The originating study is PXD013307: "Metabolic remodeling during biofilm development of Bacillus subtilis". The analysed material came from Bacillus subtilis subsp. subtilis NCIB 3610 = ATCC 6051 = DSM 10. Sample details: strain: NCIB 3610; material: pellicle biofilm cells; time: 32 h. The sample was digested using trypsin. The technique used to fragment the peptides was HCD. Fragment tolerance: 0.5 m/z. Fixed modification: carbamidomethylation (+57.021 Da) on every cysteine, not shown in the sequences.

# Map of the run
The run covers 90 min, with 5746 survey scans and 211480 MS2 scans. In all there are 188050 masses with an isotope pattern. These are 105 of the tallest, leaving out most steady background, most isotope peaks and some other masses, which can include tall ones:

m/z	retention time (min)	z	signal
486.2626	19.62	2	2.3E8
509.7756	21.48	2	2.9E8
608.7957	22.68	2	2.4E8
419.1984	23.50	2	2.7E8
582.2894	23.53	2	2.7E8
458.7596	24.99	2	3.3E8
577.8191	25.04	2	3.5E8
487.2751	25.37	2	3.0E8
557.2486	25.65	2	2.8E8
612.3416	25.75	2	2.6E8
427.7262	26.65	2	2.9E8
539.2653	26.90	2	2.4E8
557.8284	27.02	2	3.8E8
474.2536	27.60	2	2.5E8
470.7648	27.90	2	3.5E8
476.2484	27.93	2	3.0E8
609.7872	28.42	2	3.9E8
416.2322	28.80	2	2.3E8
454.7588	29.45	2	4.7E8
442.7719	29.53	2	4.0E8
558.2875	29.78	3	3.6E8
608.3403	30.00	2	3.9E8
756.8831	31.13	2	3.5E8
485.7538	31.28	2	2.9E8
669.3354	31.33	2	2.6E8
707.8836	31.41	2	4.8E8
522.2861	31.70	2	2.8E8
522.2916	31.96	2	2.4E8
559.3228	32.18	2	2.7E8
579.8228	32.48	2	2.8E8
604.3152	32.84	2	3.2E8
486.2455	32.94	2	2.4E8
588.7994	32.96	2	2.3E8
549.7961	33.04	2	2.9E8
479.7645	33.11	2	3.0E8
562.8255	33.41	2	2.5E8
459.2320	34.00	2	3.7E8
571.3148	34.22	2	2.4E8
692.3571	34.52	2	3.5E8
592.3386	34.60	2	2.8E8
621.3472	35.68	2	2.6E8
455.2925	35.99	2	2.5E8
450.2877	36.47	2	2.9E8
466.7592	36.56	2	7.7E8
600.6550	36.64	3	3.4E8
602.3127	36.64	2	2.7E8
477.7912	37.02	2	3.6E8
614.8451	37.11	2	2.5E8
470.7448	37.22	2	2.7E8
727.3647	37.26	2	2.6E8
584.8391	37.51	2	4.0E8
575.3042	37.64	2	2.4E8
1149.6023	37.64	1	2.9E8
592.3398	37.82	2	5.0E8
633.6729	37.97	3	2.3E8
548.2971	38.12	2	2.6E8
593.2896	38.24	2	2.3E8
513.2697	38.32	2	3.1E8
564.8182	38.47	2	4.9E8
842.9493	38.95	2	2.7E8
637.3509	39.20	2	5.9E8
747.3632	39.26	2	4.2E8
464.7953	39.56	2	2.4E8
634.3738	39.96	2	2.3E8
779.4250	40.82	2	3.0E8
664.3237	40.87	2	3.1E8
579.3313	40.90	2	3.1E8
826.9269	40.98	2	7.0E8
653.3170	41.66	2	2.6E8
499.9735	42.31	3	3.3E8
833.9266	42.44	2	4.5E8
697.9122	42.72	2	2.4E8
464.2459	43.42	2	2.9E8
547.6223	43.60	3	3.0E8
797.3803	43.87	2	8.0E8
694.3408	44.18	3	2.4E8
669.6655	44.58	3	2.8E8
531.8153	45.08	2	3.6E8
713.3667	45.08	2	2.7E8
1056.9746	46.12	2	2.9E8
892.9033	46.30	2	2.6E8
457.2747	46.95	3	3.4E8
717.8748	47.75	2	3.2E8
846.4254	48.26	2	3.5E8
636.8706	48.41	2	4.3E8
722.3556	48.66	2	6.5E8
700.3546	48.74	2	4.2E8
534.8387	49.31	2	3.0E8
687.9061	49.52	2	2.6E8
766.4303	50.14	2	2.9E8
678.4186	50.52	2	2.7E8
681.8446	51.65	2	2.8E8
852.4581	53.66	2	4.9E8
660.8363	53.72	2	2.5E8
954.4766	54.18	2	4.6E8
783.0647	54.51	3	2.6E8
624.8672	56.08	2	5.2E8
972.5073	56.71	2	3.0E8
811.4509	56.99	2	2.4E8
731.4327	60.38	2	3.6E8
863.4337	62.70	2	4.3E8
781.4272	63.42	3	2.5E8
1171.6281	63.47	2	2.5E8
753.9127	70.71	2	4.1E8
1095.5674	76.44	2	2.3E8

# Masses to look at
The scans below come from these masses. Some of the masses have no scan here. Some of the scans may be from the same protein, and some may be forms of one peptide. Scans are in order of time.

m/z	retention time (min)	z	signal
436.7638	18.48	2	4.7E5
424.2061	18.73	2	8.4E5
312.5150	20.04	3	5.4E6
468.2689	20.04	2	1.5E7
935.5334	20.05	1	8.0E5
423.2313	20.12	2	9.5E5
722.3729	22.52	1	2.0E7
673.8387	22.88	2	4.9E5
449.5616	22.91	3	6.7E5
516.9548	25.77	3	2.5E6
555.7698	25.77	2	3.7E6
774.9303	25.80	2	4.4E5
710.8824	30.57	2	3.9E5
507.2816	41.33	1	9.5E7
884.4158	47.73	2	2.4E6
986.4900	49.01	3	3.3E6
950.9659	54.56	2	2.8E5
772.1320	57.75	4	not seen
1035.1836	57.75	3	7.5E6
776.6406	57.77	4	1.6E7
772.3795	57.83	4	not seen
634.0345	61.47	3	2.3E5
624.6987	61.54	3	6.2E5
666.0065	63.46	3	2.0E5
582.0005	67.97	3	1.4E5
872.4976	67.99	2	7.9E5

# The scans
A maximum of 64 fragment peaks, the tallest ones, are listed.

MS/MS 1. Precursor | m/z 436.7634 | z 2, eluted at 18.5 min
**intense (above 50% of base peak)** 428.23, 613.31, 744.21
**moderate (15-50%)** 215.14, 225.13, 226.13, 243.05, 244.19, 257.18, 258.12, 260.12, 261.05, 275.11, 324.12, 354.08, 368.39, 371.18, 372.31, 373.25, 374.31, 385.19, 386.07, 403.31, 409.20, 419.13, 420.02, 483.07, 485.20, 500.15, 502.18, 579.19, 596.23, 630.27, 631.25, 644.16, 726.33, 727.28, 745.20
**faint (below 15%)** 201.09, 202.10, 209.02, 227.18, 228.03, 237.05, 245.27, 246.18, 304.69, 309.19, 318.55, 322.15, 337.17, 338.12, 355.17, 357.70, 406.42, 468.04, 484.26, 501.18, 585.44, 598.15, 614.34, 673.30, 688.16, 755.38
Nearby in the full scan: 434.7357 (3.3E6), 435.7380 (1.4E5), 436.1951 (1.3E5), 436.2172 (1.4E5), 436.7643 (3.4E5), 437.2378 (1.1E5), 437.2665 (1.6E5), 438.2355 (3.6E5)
Ranking:
- KNEQLLK (prob. 0.90)
From: Uncharacterized protein YvgK (yvgK, O32207)
Fragment ions: 260.12: y2, 373.25: y3, 630.27: y5, 744.21: y6, 243.05: b2, 500.15: b4, 613.31: b5, 726.33: b6, 225.13: b2-18, 226.13: b2-17, 354.08: b3-18, 596.23: b5-17, 215.14: a2, 614.34: b5 iso1, 745.20: y6 iso1

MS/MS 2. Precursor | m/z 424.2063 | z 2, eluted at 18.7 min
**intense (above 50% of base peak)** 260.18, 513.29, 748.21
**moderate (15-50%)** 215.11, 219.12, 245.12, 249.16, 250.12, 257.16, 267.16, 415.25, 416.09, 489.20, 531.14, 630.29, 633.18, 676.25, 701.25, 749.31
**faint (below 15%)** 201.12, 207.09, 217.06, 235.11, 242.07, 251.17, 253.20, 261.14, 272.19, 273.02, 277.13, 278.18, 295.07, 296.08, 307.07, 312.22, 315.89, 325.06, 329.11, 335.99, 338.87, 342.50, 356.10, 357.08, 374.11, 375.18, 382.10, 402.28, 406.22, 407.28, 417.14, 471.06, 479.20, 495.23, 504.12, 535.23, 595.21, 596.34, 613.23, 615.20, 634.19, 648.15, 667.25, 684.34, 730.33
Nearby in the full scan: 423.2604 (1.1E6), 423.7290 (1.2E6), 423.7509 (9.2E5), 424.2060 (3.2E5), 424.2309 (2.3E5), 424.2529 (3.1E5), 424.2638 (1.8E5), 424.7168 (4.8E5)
Ranking:
- VDEEDLK (prob. 0.99)
From: Uncharacterized protein YvgK (yvgK, O32207)
Fragment ions: 260.18: y2, 504.12: y4, 633.18: y5, 748.21: y6, 215.11: b2, 701.25: b6, 242.07: y2-18, 730.33: y6-18, 415.25: prec-18^2, 634.19: y5 iso1, 749.31: y6 iso1

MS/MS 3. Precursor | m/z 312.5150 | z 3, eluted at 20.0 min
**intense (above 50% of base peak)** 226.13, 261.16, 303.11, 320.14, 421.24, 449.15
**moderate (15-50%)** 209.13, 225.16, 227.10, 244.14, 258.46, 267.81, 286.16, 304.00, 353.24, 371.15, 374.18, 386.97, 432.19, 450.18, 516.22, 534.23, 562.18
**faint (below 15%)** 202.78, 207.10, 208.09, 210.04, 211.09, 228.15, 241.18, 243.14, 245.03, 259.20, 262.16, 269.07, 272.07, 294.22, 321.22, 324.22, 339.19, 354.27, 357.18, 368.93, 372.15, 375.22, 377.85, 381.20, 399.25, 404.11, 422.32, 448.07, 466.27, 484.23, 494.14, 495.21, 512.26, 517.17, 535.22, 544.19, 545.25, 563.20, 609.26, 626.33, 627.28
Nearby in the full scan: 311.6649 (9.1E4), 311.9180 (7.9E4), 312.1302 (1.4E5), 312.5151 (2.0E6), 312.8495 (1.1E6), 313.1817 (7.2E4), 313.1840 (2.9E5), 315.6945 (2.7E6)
Ranking:
- YRELINK (prob. 0.85)
- YRELNLK (prob. 0.05)
From: Small ribosomal subunit protein uS15 (rpsO, P21473)
Fragment ions (first sequence): 261.16: y2, 374.18: y3, 244.14: y4^2, 386.97: y6^2, 320.14: b2, 449.15: b3, 225.16: b3^2, 562.18: b4, 243.14: y2-18, 357.18: y3-17, 303.11: b2-17, 432.19: b3-17, 421.24: a3, 375.22: y3 iso1, 450.18: b3 iso1, 563.20: b4 iso1

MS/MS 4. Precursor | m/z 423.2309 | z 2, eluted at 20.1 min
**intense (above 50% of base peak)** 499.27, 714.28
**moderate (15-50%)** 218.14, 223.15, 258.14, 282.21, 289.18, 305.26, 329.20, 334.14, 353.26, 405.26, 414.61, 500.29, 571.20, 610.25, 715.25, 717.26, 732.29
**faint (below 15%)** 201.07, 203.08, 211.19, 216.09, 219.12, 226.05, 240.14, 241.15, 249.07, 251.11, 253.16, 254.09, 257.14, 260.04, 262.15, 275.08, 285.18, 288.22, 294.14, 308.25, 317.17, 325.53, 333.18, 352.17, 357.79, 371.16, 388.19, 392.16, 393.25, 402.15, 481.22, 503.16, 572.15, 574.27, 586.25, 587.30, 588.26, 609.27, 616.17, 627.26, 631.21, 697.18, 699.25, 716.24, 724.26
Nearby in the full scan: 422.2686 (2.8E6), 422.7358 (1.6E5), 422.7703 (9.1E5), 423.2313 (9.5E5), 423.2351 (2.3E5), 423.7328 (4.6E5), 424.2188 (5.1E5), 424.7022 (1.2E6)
Ranking:
- MSQPIAAK (prob. 0.99)
From: Uncharacterized protein YvgK (yvgK, O32207)
Fragment ions: 218.14: y2, 289.18: y3, 402.15: y4, 499.27: y5, 627.26: y6, 714.28: y7, 357.79: y7^2, 219.12: b2, 699.25: b7, 329.20: b3-18, 610.25: b6-18, 201.07: b2-18 or y2-17, 414.61: prec-18^2, 500.29: y5 iso1, 715.25: y7 iso1

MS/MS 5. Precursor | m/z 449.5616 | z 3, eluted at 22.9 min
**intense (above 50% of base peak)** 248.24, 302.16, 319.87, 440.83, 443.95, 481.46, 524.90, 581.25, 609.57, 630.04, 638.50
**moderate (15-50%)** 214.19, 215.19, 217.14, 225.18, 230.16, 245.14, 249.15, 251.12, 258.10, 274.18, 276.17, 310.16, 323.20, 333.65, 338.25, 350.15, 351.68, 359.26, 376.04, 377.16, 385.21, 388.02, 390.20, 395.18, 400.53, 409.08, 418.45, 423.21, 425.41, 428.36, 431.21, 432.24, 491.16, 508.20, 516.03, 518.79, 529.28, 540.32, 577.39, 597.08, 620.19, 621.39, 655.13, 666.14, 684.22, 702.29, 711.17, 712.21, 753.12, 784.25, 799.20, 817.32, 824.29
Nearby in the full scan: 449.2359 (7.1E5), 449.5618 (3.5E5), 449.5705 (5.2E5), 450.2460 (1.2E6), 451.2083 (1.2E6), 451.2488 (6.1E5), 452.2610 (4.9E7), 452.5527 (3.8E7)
Ranking:
- ANLSHLNGYETK (prob. 0.99)
From: Uncharacterized protein YvgK (yvgK, O32207)
Fragment ions: 248.24: y2, 377.16: y3, 540.32: y4, 597.08: y5, 711.17: y6, 824.29: y7, 481.46: y8^2, 524.90: y9^2, 581.25: y10^2, 388.02: y10^3, 638.50: y11^2, 376.04: b7^2, 712.21: y6 iso1

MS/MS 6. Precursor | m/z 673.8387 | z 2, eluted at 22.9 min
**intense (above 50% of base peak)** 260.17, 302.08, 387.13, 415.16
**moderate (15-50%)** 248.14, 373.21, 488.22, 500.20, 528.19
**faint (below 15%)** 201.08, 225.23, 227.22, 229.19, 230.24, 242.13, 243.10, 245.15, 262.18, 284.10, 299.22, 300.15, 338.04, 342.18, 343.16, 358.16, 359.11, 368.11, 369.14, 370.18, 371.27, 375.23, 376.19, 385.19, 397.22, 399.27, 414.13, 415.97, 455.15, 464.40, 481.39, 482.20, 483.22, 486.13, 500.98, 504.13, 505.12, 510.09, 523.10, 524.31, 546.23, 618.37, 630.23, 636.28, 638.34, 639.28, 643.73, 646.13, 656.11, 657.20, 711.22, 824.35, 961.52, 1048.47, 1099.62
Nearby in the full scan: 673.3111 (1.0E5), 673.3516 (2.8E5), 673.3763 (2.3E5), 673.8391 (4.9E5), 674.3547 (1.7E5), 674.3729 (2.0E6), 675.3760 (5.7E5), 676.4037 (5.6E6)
The same neutral mass as scan 5, at another charge and at about the same time. Shared peaks include scan 5's y2, y6 and y7.
Ranking:
- ANLSHLNGYETK (prob. 0.90)
From: Uncharacterized protein YvgK (yvgK, O32207)
Fragment ions: 248.14: y2, 711.22: y6, 824.35: y7, 961.52: y8, 1048.47: y9, 299.22: b3, 636.28: b6, 1099.62: b10, 368.11: b4-18, 369.14: b4-17, 618.37: b6-18, 358.16: a4

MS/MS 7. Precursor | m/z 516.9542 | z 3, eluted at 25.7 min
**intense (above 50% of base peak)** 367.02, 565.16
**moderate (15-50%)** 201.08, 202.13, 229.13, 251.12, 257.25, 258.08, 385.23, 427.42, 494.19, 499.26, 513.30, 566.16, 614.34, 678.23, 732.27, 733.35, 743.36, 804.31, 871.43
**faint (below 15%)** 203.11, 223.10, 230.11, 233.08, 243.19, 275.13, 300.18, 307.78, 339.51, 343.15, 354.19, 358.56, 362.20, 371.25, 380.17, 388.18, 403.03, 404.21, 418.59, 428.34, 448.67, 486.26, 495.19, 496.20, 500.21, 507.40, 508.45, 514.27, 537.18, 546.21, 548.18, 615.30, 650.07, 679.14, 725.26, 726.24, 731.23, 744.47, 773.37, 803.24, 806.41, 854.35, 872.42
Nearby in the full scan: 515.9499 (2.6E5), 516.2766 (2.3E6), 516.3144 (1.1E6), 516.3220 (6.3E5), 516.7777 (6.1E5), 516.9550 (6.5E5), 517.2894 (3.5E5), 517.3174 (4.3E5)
Ranking:
- HLENAIQETPLRK (prob. 0.99)
From: Uncharacterized protein YvgK (yvgK, O32207)
Fragment ions: 513.30: y4, 257.25: y4^2, 614.34: y5, 307.78: y5^2, 743.36: y6, 871.43: y7, 650.07: y11^2, 251.12: b2, 380.17: b3, 494.19: b4, 565.16: b5, 678.23: b6, 806.41: b7, 233.08: b2-18, 362.20: b3-18, 548.18: b5-17, 223.10: a2, 537.18: a5, 495.19: b4 iso1, 514.27: y4 iso1, 566.16: b5 iso1, 615.30: y5 iso1, 679.14: b6 iso1, 744.47: y6 iso1, 872.42: y7 iso1

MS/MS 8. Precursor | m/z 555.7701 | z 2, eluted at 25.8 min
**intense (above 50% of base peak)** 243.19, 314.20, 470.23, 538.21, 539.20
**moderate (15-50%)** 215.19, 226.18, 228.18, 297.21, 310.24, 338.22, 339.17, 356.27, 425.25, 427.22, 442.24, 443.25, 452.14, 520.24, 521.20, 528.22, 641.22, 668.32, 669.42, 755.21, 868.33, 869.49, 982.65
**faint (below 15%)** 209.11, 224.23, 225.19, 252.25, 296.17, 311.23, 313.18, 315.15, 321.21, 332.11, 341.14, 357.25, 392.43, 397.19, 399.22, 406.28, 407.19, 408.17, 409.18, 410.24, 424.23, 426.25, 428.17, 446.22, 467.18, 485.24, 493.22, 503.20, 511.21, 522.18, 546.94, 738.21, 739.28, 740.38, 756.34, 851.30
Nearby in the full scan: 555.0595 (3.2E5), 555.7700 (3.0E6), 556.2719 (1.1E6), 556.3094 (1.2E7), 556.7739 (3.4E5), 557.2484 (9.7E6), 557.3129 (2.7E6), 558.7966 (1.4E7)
Ranking:
- EILNSEDYK (prob. 0.99)
From: Uncharacterized protein YvgK (yvgK, O32207)
Fragment ions: 310.24: y2, 425.25: y3, 641.22: y5, 321.21: y5^2, 755.21: y6, 868.33: y7, 243.19: b2, 356.27: b3, 470.23: b4, 407.19: y3-18, 738.21: y6-17, 851.30: y7-17, 225.19: b2-18, 338.22: b3-18, 668.32: b6-18, 669.42: b6-17, 215.19: a2, 546.94: prec-18^2, 357.25: b3 iso1, 426.25: y3 iso1, 756.34: y6 iso1

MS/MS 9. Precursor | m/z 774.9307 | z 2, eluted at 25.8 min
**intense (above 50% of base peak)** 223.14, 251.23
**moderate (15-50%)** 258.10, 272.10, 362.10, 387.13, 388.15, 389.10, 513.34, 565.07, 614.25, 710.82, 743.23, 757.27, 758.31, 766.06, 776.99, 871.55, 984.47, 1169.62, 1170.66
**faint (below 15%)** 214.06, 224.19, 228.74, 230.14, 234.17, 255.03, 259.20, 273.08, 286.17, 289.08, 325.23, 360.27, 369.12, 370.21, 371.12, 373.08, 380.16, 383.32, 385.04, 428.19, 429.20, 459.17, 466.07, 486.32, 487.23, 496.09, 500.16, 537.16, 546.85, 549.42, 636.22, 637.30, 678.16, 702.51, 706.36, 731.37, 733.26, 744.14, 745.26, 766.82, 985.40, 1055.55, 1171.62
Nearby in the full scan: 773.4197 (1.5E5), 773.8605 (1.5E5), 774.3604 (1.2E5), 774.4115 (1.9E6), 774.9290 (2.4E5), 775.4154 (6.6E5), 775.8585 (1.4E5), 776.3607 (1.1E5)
The same neutral mass as scan 7, at another charge and at about the same time. Shared peaks include that scan's b2, b3, b5, b6, y4, y5, y6 and y7.
Ranking:
- HLENAIQETPLRK (prob. 0.99)
From: Uncharacterized protein YvgK (yvgK, O32207)
Fragment ions: 513.34: y4, 614.25: y5, 743.23: y6, 871.55: y7, 984.47: y8, 1055.55: y9, 1169.62: y10, 706.36: y12^2, 251.23: b2, 380.16: b3, 565.07: b5, 678.16: b6, 286.17: y2-17, 362.10: b3-18, 223.14: a2, 466.07: a4, 537.16: a5, 766.06: prec-18^2, 985.40: y8 iso1, 1170.66: y10 iso1

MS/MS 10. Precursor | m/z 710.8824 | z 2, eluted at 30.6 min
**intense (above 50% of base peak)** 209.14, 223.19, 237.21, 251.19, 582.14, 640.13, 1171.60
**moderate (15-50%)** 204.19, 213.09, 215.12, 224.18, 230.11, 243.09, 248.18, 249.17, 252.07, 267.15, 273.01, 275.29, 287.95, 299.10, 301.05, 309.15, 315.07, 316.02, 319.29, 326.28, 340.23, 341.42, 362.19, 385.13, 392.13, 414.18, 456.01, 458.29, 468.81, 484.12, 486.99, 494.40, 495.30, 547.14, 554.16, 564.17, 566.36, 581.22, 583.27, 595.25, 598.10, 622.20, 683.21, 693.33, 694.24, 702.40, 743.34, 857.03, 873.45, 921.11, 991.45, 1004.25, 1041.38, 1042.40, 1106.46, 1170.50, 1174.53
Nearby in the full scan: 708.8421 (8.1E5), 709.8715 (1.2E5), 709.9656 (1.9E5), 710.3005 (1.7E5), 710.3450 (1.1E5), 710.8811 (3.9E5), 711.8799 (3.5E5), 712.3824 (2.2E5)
Relative to scan 7, the neutral mass is about 128.09 Da lighter. The peaks in common include scan 7's b2 and b4. Moved by the same mass: that scan's y4 to 385.13 (y3 here), y7 to 743.34 (y6 here).
Ranking:
- HLENAIQETPLR (prob. 0.98)
From: Uncharacterized protein YvgK (yvgK, O32207)
Fragment ions: 287.95: y2, 385.13: y3, 743.34: y6, 1041.38: y9, 1170.50: y10, 251.19: b2, 494.40: b4, 362.19: b3-18, 547.14: b5-18, 223.19: a2

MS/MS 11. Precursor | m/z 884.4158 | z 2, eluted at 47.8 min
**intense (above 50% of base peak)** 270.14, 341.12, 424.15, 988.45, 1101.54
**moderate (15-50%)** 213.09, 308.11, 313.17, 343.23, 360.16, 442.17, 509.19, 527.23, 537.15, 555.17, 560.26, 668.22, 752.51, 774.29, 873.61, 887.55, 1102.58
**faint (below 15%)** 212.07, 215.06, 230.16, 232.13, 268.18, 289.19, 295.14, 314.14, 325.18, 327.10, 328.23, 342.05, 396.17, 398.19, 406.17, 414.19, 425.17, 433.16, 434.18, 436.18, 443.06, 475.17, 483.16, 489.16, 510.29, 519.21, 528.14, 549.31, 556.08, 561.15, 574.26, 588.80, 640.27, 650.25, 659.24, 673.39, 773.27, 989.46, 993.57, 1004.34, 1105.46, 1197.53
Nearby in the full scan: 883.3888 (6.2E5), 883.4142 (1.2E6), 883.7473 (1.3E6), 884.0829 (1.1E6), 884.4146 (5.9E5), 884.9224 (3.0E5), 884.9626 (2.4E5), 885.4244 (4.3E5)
Ranking: no peptide assigned

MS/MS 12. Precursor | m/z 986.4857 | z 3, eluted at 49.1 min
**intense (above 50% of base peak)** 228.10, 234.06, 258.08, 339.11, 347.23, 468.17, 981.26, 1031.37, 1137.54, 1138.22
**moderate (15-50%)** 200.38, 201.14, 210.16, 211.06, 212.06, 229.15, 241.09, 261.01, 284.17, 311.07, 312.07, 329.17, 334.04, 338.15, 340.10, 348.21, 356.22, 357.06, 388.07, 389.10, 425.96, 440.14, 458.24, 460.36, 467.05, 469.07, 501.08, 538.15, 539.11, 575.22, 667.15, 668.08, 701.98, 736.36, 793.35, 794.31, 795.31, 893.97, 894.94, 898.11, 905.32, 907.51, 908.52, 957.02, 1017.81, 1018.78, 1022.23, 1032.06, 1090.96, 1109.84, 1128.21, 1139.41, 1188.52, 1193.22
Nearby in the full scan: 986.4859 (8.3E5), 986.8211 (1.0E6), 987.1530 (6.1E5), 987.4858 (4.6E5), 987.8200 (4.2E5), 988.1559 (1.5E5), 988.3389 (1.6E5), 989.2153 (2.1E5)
Ranking:
- QVQEAEPDGRPNVMISGQDISMDILSK (prob. 0.45)
- QVQEAEPDGRPNVMISGQDISMDLLSK (prob. 0.45)
From: Uncharacterized protein YvgK (yvgK, O32207)
Fragment ions (first sequence): 234.06: y2, 347.23: y3, 460.36: y4, 575.22: y5, 793.35: y7, 1031.37: y19^2, 1137.54: y21^2, 228.10: b2, 356.22: b3, 1188.52: y11-18, 338.15: b3-18, 339.11: b3-17, 468.17: b4-17, 538.15: b5-18, 701.98: b13-18^2, 469.07: b4-17 iso1, 794.31: y7 iso1

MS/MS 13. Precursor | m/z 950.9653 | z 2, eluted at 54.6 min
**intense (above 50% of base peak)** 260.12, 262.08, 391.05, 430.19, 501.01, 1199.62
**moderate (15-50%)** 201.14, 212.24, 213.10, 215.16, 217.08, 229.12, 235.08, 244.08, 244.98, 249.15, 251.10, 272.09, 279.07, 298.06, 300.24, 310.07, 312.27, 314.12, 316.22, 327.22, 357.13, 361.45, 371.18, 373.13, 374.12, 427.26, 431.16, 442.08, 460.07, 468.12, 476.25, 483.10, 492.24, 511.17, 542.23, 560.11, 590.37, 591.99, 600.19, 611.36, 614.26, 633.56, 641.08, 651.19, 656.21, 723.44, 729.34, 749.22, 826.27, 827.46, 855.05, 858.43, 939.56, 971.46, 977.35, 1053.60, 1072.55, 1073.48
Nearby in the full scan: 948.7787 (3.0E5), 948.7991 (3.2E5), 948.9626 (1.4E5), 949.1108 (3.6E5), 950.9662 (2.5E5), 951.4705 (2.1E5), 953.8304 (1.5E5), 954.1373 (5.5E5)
Ranking:
- M(+15.99)NETSSYTIEEVAGLLK (prob. 0.99)
From: Uncharacterized protein YvgK (yvgK, O32207)
Fragment ions: 260.12: y2, 430.19: y4, 501.01: y5, 600.19: y6, 729.34: y7, 858.43: y8, 971.46: y9, 1072.55: y10, 262.08: b2, 391.05: b3, 492.24: b4, 244.08: b2-18, 244.98: b2-17, 374.12: b3-17, 373.13: y3 or b3-18, 431.16: y4 iso1, 1073.48: y10 iso1

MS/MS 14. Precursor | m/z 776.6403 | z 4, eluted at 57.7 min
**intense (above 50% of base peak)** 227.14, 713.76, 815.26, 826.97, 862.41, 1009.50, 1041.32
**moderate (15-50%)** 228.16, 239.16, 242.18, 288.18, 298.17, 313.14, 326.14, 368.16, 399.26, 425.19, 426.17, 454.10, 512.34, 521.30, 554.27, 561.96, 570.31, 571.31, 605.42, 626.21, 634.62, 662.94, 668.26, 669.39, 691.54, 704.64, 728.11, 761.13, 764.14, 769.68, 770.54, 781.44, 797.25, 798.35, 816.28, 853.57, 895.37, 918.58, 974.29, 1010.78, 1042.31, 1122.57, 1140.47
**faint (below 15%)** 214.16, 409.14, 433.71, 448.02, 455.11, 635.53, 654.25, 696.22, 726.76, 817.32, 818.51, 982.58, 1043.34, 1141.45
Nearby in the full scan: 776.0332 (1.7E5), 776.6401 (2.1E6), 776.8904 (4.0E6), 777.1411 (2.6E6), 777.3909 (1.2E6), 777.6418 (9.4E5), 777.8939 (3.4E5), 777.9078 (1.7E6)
Ranking:
- THESDTGSPEVQIAILTDSINNLNEHLR (prob. 0.99)
From: Small ribosomal subunit protein uS15 (rpsO, P21473)
Fragment ions: 288.18: y2, 425.19: y3, 554.27: y4, 668.26: y5, 781.44: y6, 895.37: y7, 1009.50: y8, 1122.57: y9, 605.42: y10^2, 662.94: y11^2, 862.41: y15^2, 918.58: y16^2, 239.16: b2, 368.16: b3, 570.31: b5, 815.26: b8, 1041.32: b10, 521.30: b10^2, 1140.47: b11, 691.54: b13^2, 726.76: b14^2, 797.25: b8-18, 982.58: y17^2 or b19-18^2, 669.39: y5 iso1, 798.35: b8-18 iso1, 816.28: b8 iso1, 1042.31: b10 iso1, 1141.45: b11 iso1

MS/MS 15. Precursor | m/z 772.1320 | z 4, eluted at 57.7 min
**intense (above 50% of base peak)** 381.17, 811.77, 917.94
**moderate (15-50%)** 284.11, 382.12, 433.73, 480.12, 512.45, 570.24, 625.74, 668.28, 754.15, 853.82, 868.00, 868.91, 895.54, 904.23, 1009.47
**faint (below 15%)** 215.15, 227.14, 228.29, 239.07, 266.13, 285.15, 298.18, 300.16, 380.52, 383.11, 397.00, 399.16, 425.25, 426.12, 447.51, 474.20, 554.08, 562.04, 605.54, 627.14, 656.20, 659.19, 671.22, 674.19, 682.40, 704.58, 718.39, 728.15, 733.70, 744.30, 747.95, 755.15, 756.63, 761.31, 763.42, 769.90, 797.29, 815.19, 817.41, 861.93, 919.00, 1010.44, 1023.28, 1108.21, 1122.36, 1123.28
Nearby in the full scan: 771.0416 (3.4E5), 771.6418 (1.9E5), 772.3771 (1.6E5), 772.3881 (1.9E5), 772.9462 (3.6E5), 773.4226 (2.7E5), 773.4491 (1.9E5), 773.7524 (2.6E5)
Ranking:
- THESDTGS(-18.01)PEVQIAILTDSINNLNEHLR (prob. 0.50)
- THESDTGSPE(-18.01)VQIAILTDSINNLNEHLR (prob. 0.20)
- THESDT(-18.01)GSPEVQIAILTDSINNLNEHLR (prob. 0.10)
From: Small ribosomal subunit protein uS15 (rpsO, P21473), if the peptide is right
Fragment ions (first sequence): 425.25: y3, 668.28: y5, 895.54: y7, 1009.47: y8, 605.54: y10^2, 769.90: y13^2, 861.93: y15^2, 239.07: b2, 570.24: b5, 671.22: b6, 728.15: b7, 797.29: b8, 399.16: b8^2, 512.45: b10^2, 1122.36: b11, 625.74: b12^2, 763.42: y6-18, 817.41: y14-18^2, 562.04: y9^2 or b11^2, 1023.28: b10 or y18-18^2, 1010.44: y8 iso1, 1123.28: b11 iso1

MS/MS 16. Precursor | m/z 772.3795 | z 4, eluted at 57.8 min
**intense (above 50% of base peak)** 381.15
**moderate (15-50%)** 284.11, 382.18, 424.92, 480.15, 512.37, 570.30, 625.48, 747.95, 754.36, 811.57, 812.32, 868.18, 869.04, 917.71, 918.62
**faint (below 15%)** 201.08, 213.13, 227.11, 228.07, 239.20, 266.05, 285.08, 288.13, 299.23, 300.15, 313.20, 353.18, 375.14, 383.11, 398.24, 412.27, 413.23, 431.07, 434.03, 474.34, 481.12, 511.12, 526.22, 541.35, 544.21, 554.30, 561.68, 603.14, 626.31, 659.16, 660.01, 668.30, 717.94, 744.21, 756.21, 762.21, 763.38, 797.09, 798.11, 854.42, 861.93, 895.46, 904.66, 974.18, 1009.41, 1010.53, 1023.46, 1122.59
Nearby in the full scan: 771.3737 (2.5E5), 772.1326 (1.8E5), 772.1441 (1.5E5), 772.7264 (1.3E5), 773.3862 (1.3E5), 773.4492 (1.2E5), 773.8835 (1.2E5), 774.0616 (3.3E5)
Ranking: unassigned

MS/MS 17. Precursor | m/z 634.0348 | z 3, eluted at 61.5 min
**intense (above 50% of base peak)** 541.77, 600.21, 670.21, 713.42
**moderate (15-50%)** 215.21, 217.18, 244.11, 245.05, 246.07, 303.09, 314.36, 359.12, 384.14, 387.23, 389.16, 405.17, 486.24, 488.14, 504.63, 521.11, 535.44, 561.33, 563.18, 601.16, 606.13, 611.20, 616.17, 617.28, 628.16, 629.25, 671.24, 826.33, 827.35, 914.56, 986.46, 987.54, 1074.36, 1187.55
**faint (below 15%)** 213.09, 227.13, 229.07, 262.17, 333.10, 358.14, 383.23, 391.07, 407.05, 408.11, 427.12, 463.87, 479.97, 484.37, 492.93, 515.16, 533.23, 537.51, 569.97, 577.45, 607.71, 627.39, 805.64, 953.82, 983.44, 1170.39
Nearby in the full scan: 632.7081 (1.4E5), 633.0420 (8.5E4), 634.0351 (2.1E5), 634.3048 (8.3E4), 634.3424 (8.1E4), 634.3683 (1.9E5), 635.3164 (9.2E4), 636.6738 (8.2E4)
Ranking:
- RILTGEPFCLINVVLR (prob. 0.99)
From: Uncharacterized protein YvgK (yvgK, O32207)
Fragment ions: 387.23: y3, 486.24: y4, 600.21: y5, 713.42: y6, 826.33: y7, 986.46: y8, 616.17: y10^2, 383.23: b3, 484.37: b4, 670.21: b6, 384.14: b7^2, 914.56: b8, 1074.36: b9, 1187.55: b10, 628.16: prec-18^3, 601.16: y5 iso1, 671.24: b6 iso1, 827.35: y7 iso1, 987.54: y8 iso1

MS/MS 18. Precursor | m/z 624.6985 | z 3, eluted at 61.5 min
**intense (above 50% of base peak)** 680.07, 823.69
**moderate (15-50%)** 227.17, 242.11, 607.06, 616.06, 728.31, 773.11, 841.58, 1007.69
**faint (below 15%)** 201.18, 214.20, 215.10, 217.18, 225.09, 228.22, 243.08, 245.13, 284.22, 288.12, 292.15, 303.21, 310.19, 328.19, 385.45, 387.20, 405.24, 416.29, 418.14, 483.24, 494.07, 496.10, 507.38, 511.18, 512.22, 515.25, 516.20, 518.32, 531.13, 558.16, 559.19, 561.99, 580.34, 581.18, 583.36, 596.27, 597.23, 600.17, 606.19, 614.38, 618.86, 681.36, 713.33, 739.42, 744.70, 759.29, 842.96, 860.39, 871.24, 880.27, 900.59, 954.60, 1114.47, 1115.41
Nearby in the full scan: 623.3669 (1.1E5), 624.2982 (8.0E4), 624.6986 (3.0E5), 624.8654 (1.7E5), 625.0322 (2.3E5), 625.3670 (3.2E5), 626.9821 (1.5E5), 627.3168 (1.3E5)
Ranking:
- ILTGEPFCLINVVLRK (prob. 0.99)
From: Uncharacterized protein YvgK (yvgK, O32207)
Fragment ions: 303.21: y2, 416.29: y3, 515.25: y4, 614.38: y5, 841.58: y7, 954.60: y8, 680.07: y11^2, 744.70: y12^2, 773.11: y13^2, 823.69: y14^2, 880.27: y15^2, 227.17: b2, 328.19: b3, 310.19: b3-18, 507.38: b9-18^2, 583.36: a6, 618.86: prec-18^3

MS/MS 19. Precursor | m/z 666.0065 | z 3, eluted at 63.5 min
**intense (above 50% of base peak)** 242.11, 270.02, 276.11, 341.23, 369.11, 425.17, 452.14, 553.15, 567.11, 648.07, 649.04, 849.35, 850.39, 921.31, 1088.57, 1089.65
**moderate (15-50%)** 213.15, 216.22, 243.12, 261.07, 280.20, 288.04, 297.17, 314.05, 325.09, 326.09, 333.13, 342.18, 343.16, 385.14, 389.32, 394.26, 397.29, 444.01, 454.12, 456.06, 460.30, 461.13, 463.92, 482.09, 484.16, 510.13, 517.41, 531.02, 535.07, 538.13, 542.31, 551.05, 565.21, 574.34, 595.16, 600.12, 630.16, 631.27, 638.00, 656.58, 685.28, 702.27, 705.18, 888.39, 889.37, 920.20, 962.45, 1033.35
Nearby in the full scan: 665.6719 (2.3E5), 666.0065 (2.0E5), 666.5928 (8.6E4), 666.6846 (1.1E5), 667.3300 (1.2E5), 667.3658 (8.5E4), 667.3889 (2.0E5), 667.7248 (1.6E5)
Ranking:
- AHFDAYTNLIFQIQGEK as its M+1 isotope (prob. 0.90)
From: Uncharacterized protein YxbC (yxbC, P46327)
Fragment ions: 276.11: y2, 333.13: y3, 461.13: y4, 574.34: y5, 702.27: y6, 849.35: y7, 482.09: y8^2, 538.13: y9^2, 595.16: y10^2, 542.31: b5, 705.18: b6, 920.20: b8, 1033.35: b9, 517.41: b9^2, 444.01: y4-17, 565.21: b10-17^2 or b10-18^2, 962.45: y8 or y16^2

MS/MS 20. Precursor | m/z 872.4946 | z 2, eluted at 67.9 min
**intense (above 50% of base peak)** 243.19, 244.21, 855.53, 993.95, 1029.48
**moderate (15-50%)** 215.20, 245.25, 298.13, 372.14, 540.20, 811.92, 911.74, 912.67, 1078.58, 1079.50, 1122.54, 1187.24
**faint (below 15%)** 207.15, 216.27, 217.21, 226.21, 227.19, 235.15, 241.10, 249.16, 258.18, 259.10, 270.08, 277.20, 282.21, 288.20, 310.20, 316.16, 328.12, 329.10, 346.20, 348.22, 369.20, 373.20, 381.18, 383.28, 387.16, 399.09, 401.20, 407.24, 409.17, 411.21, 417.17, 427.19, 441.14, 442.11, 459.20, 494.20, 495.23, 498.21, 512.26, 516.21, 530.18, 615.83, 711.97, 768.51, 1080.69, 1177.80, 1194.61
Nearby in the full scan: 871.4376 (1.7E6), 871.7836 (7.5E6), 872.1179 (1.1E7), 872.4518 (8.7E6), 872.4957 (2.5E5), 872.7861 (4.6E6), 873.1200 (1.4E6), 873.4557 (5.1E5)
Compared with scan 18, this peptide measures about 128.10 Da lighter. The peaks in common include scan 18's b3. Moved by the same mass, divided by the ion's charge: scan 18's y3 to 288.20 (y2 here), y4 to 387.16 (y3 here), y11^2 to 615.83 (y10^2 here).
Ranking:
- ILTGEPFCLINVVLR (prob. 0.90)
From: Uncharacterized protein YvgK (yvgK, O32207)
Fragment ions: 288.20: y2, 387.16: y3, 494.20: y8^2, 615.83: y10^2, 328.12: b3, 270.08: y2-18, 369.20: y3-18, 310.20: b3-18

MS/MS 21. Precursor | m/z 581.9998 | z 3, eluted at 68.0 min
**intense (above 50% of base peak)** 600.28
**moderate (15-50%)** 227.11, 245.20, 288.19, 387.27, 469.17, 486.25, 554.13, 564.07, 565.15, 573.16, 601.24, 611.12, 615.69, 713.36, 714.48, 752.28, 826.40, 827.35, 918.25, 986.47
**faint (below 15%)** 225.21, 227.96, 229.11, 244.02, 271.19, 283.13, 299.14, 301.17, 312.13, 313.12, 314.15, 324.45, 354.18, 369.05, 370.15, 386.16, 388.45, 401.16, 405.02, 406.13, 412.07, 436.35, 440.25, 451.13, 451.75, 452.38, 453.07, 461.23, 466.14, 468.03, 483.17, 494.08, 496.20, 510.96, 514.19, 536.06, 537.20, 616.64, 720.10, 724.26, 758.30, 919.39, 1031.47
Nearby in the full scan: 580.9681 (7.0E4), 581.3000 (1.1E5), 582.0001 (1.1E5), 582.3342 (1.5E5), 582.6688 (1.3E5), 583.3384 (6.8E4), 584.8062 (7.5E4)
The same neutral mass as scan 20, at another charge and at about the same time. The peaks in common include that scan's y2, y3 and y10^2.
Ranking:
- ILTGEPFCLINVVLR (prob. 0.99)
From: Uncharacterized protein YvgK (yvgK, O32207)
Fragment ions: 288.19: y2, 387.27: y3, 486.25: y4, 600.28: y5, 713.36: y6, 826.40: y7, 986.47: y8, 615.69: y10^2, 227.11: b2, 514.19: b5, 758.30: b7, 918.25: b8, 1031.47: b9, 370.15: y3-17, 469.17: y4-17, 496.20: b5-18, 601.24: y5 iso1, 714.48: y6 iso1, 919.39: b8 iso1

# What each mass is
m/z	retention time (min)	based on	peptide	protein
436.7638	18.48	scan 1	KNEQLLK	yvgK
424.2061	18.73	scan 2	VDEEDLK	yvgK
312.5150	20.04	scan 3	YRELINK	rpsO
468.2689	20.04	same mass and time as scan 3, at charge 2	YRELINK	rpsO
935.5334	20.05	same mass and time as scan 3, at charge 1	YRELINK	rpsO
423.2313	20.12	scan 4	MSQPIAAK	yvgK
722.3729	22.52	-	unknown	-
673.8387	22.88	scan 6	ANLSHLNGYETK	yvgK
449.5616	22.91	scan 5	ANLSHLNGYETK	yvgK
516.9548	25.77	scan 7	HLENAIQETPLRK	yvgK
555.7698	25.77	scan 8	EILNSEDYK	yvgK
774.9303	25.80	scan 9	HLENAIQETPLRK	yvgK
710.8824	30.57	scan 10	HLENAIQETPLR	yvgK
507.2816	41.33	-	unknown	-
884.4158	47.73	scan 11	unknown	-
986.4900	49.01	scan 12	QVQEAEPDGRPNVMISGQDISMDILSK (I or L uncertain)	yvgK
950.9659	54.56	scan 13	M(+15.99)NETSSYTIEEVAGLLK	yvgK
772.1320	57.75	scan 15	THESDTGS(-18.01)PEVQIAILTDSINNLNEHLR (only a guess)	rpsO, if the peptide is right
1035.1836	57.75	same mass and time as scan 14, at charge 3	THESDTGSPEVQIAILTDSINNLNEHLR	rpsO
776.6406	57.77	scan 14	THESDTGSPEVQIAILTDSINNLNEHLR	rpsO
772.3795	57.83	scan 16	unknown	-
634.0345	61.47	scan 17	RILTGEPFCLINVVLR	yvgK
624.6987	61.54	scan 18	ILTGEPFCLINVVLRK	yvgK
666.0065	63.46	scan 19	AHFDAYTNLIFQIQGEK as its M+1 isotope	yxbC
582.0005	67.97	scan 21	ILTGEPFCLINVVLR	yvgK
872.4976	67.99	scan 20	ILTGEPFCLINVVLR	yvgK

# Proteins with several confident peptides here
- Scans 1, 2, 4, 5, 6, 7, 8, 9, 10, 12, 13, 17, 18, 20 and 21: 12 peptides of Uncharacterized protein YvgK (yvgK, O32207). These scans cover residues 1-17, 43-49, 57-64, 69-108, 146-162, 269-275 and 279-299 of its 308 residues.
- Scans 3 and 14: 2 peptides of Small ribosomal subunit protein uS15 (rpsO, P21473). These scans cover residues 17-44 and 78-84 of its 89 residues. Scan 15 may belong here too.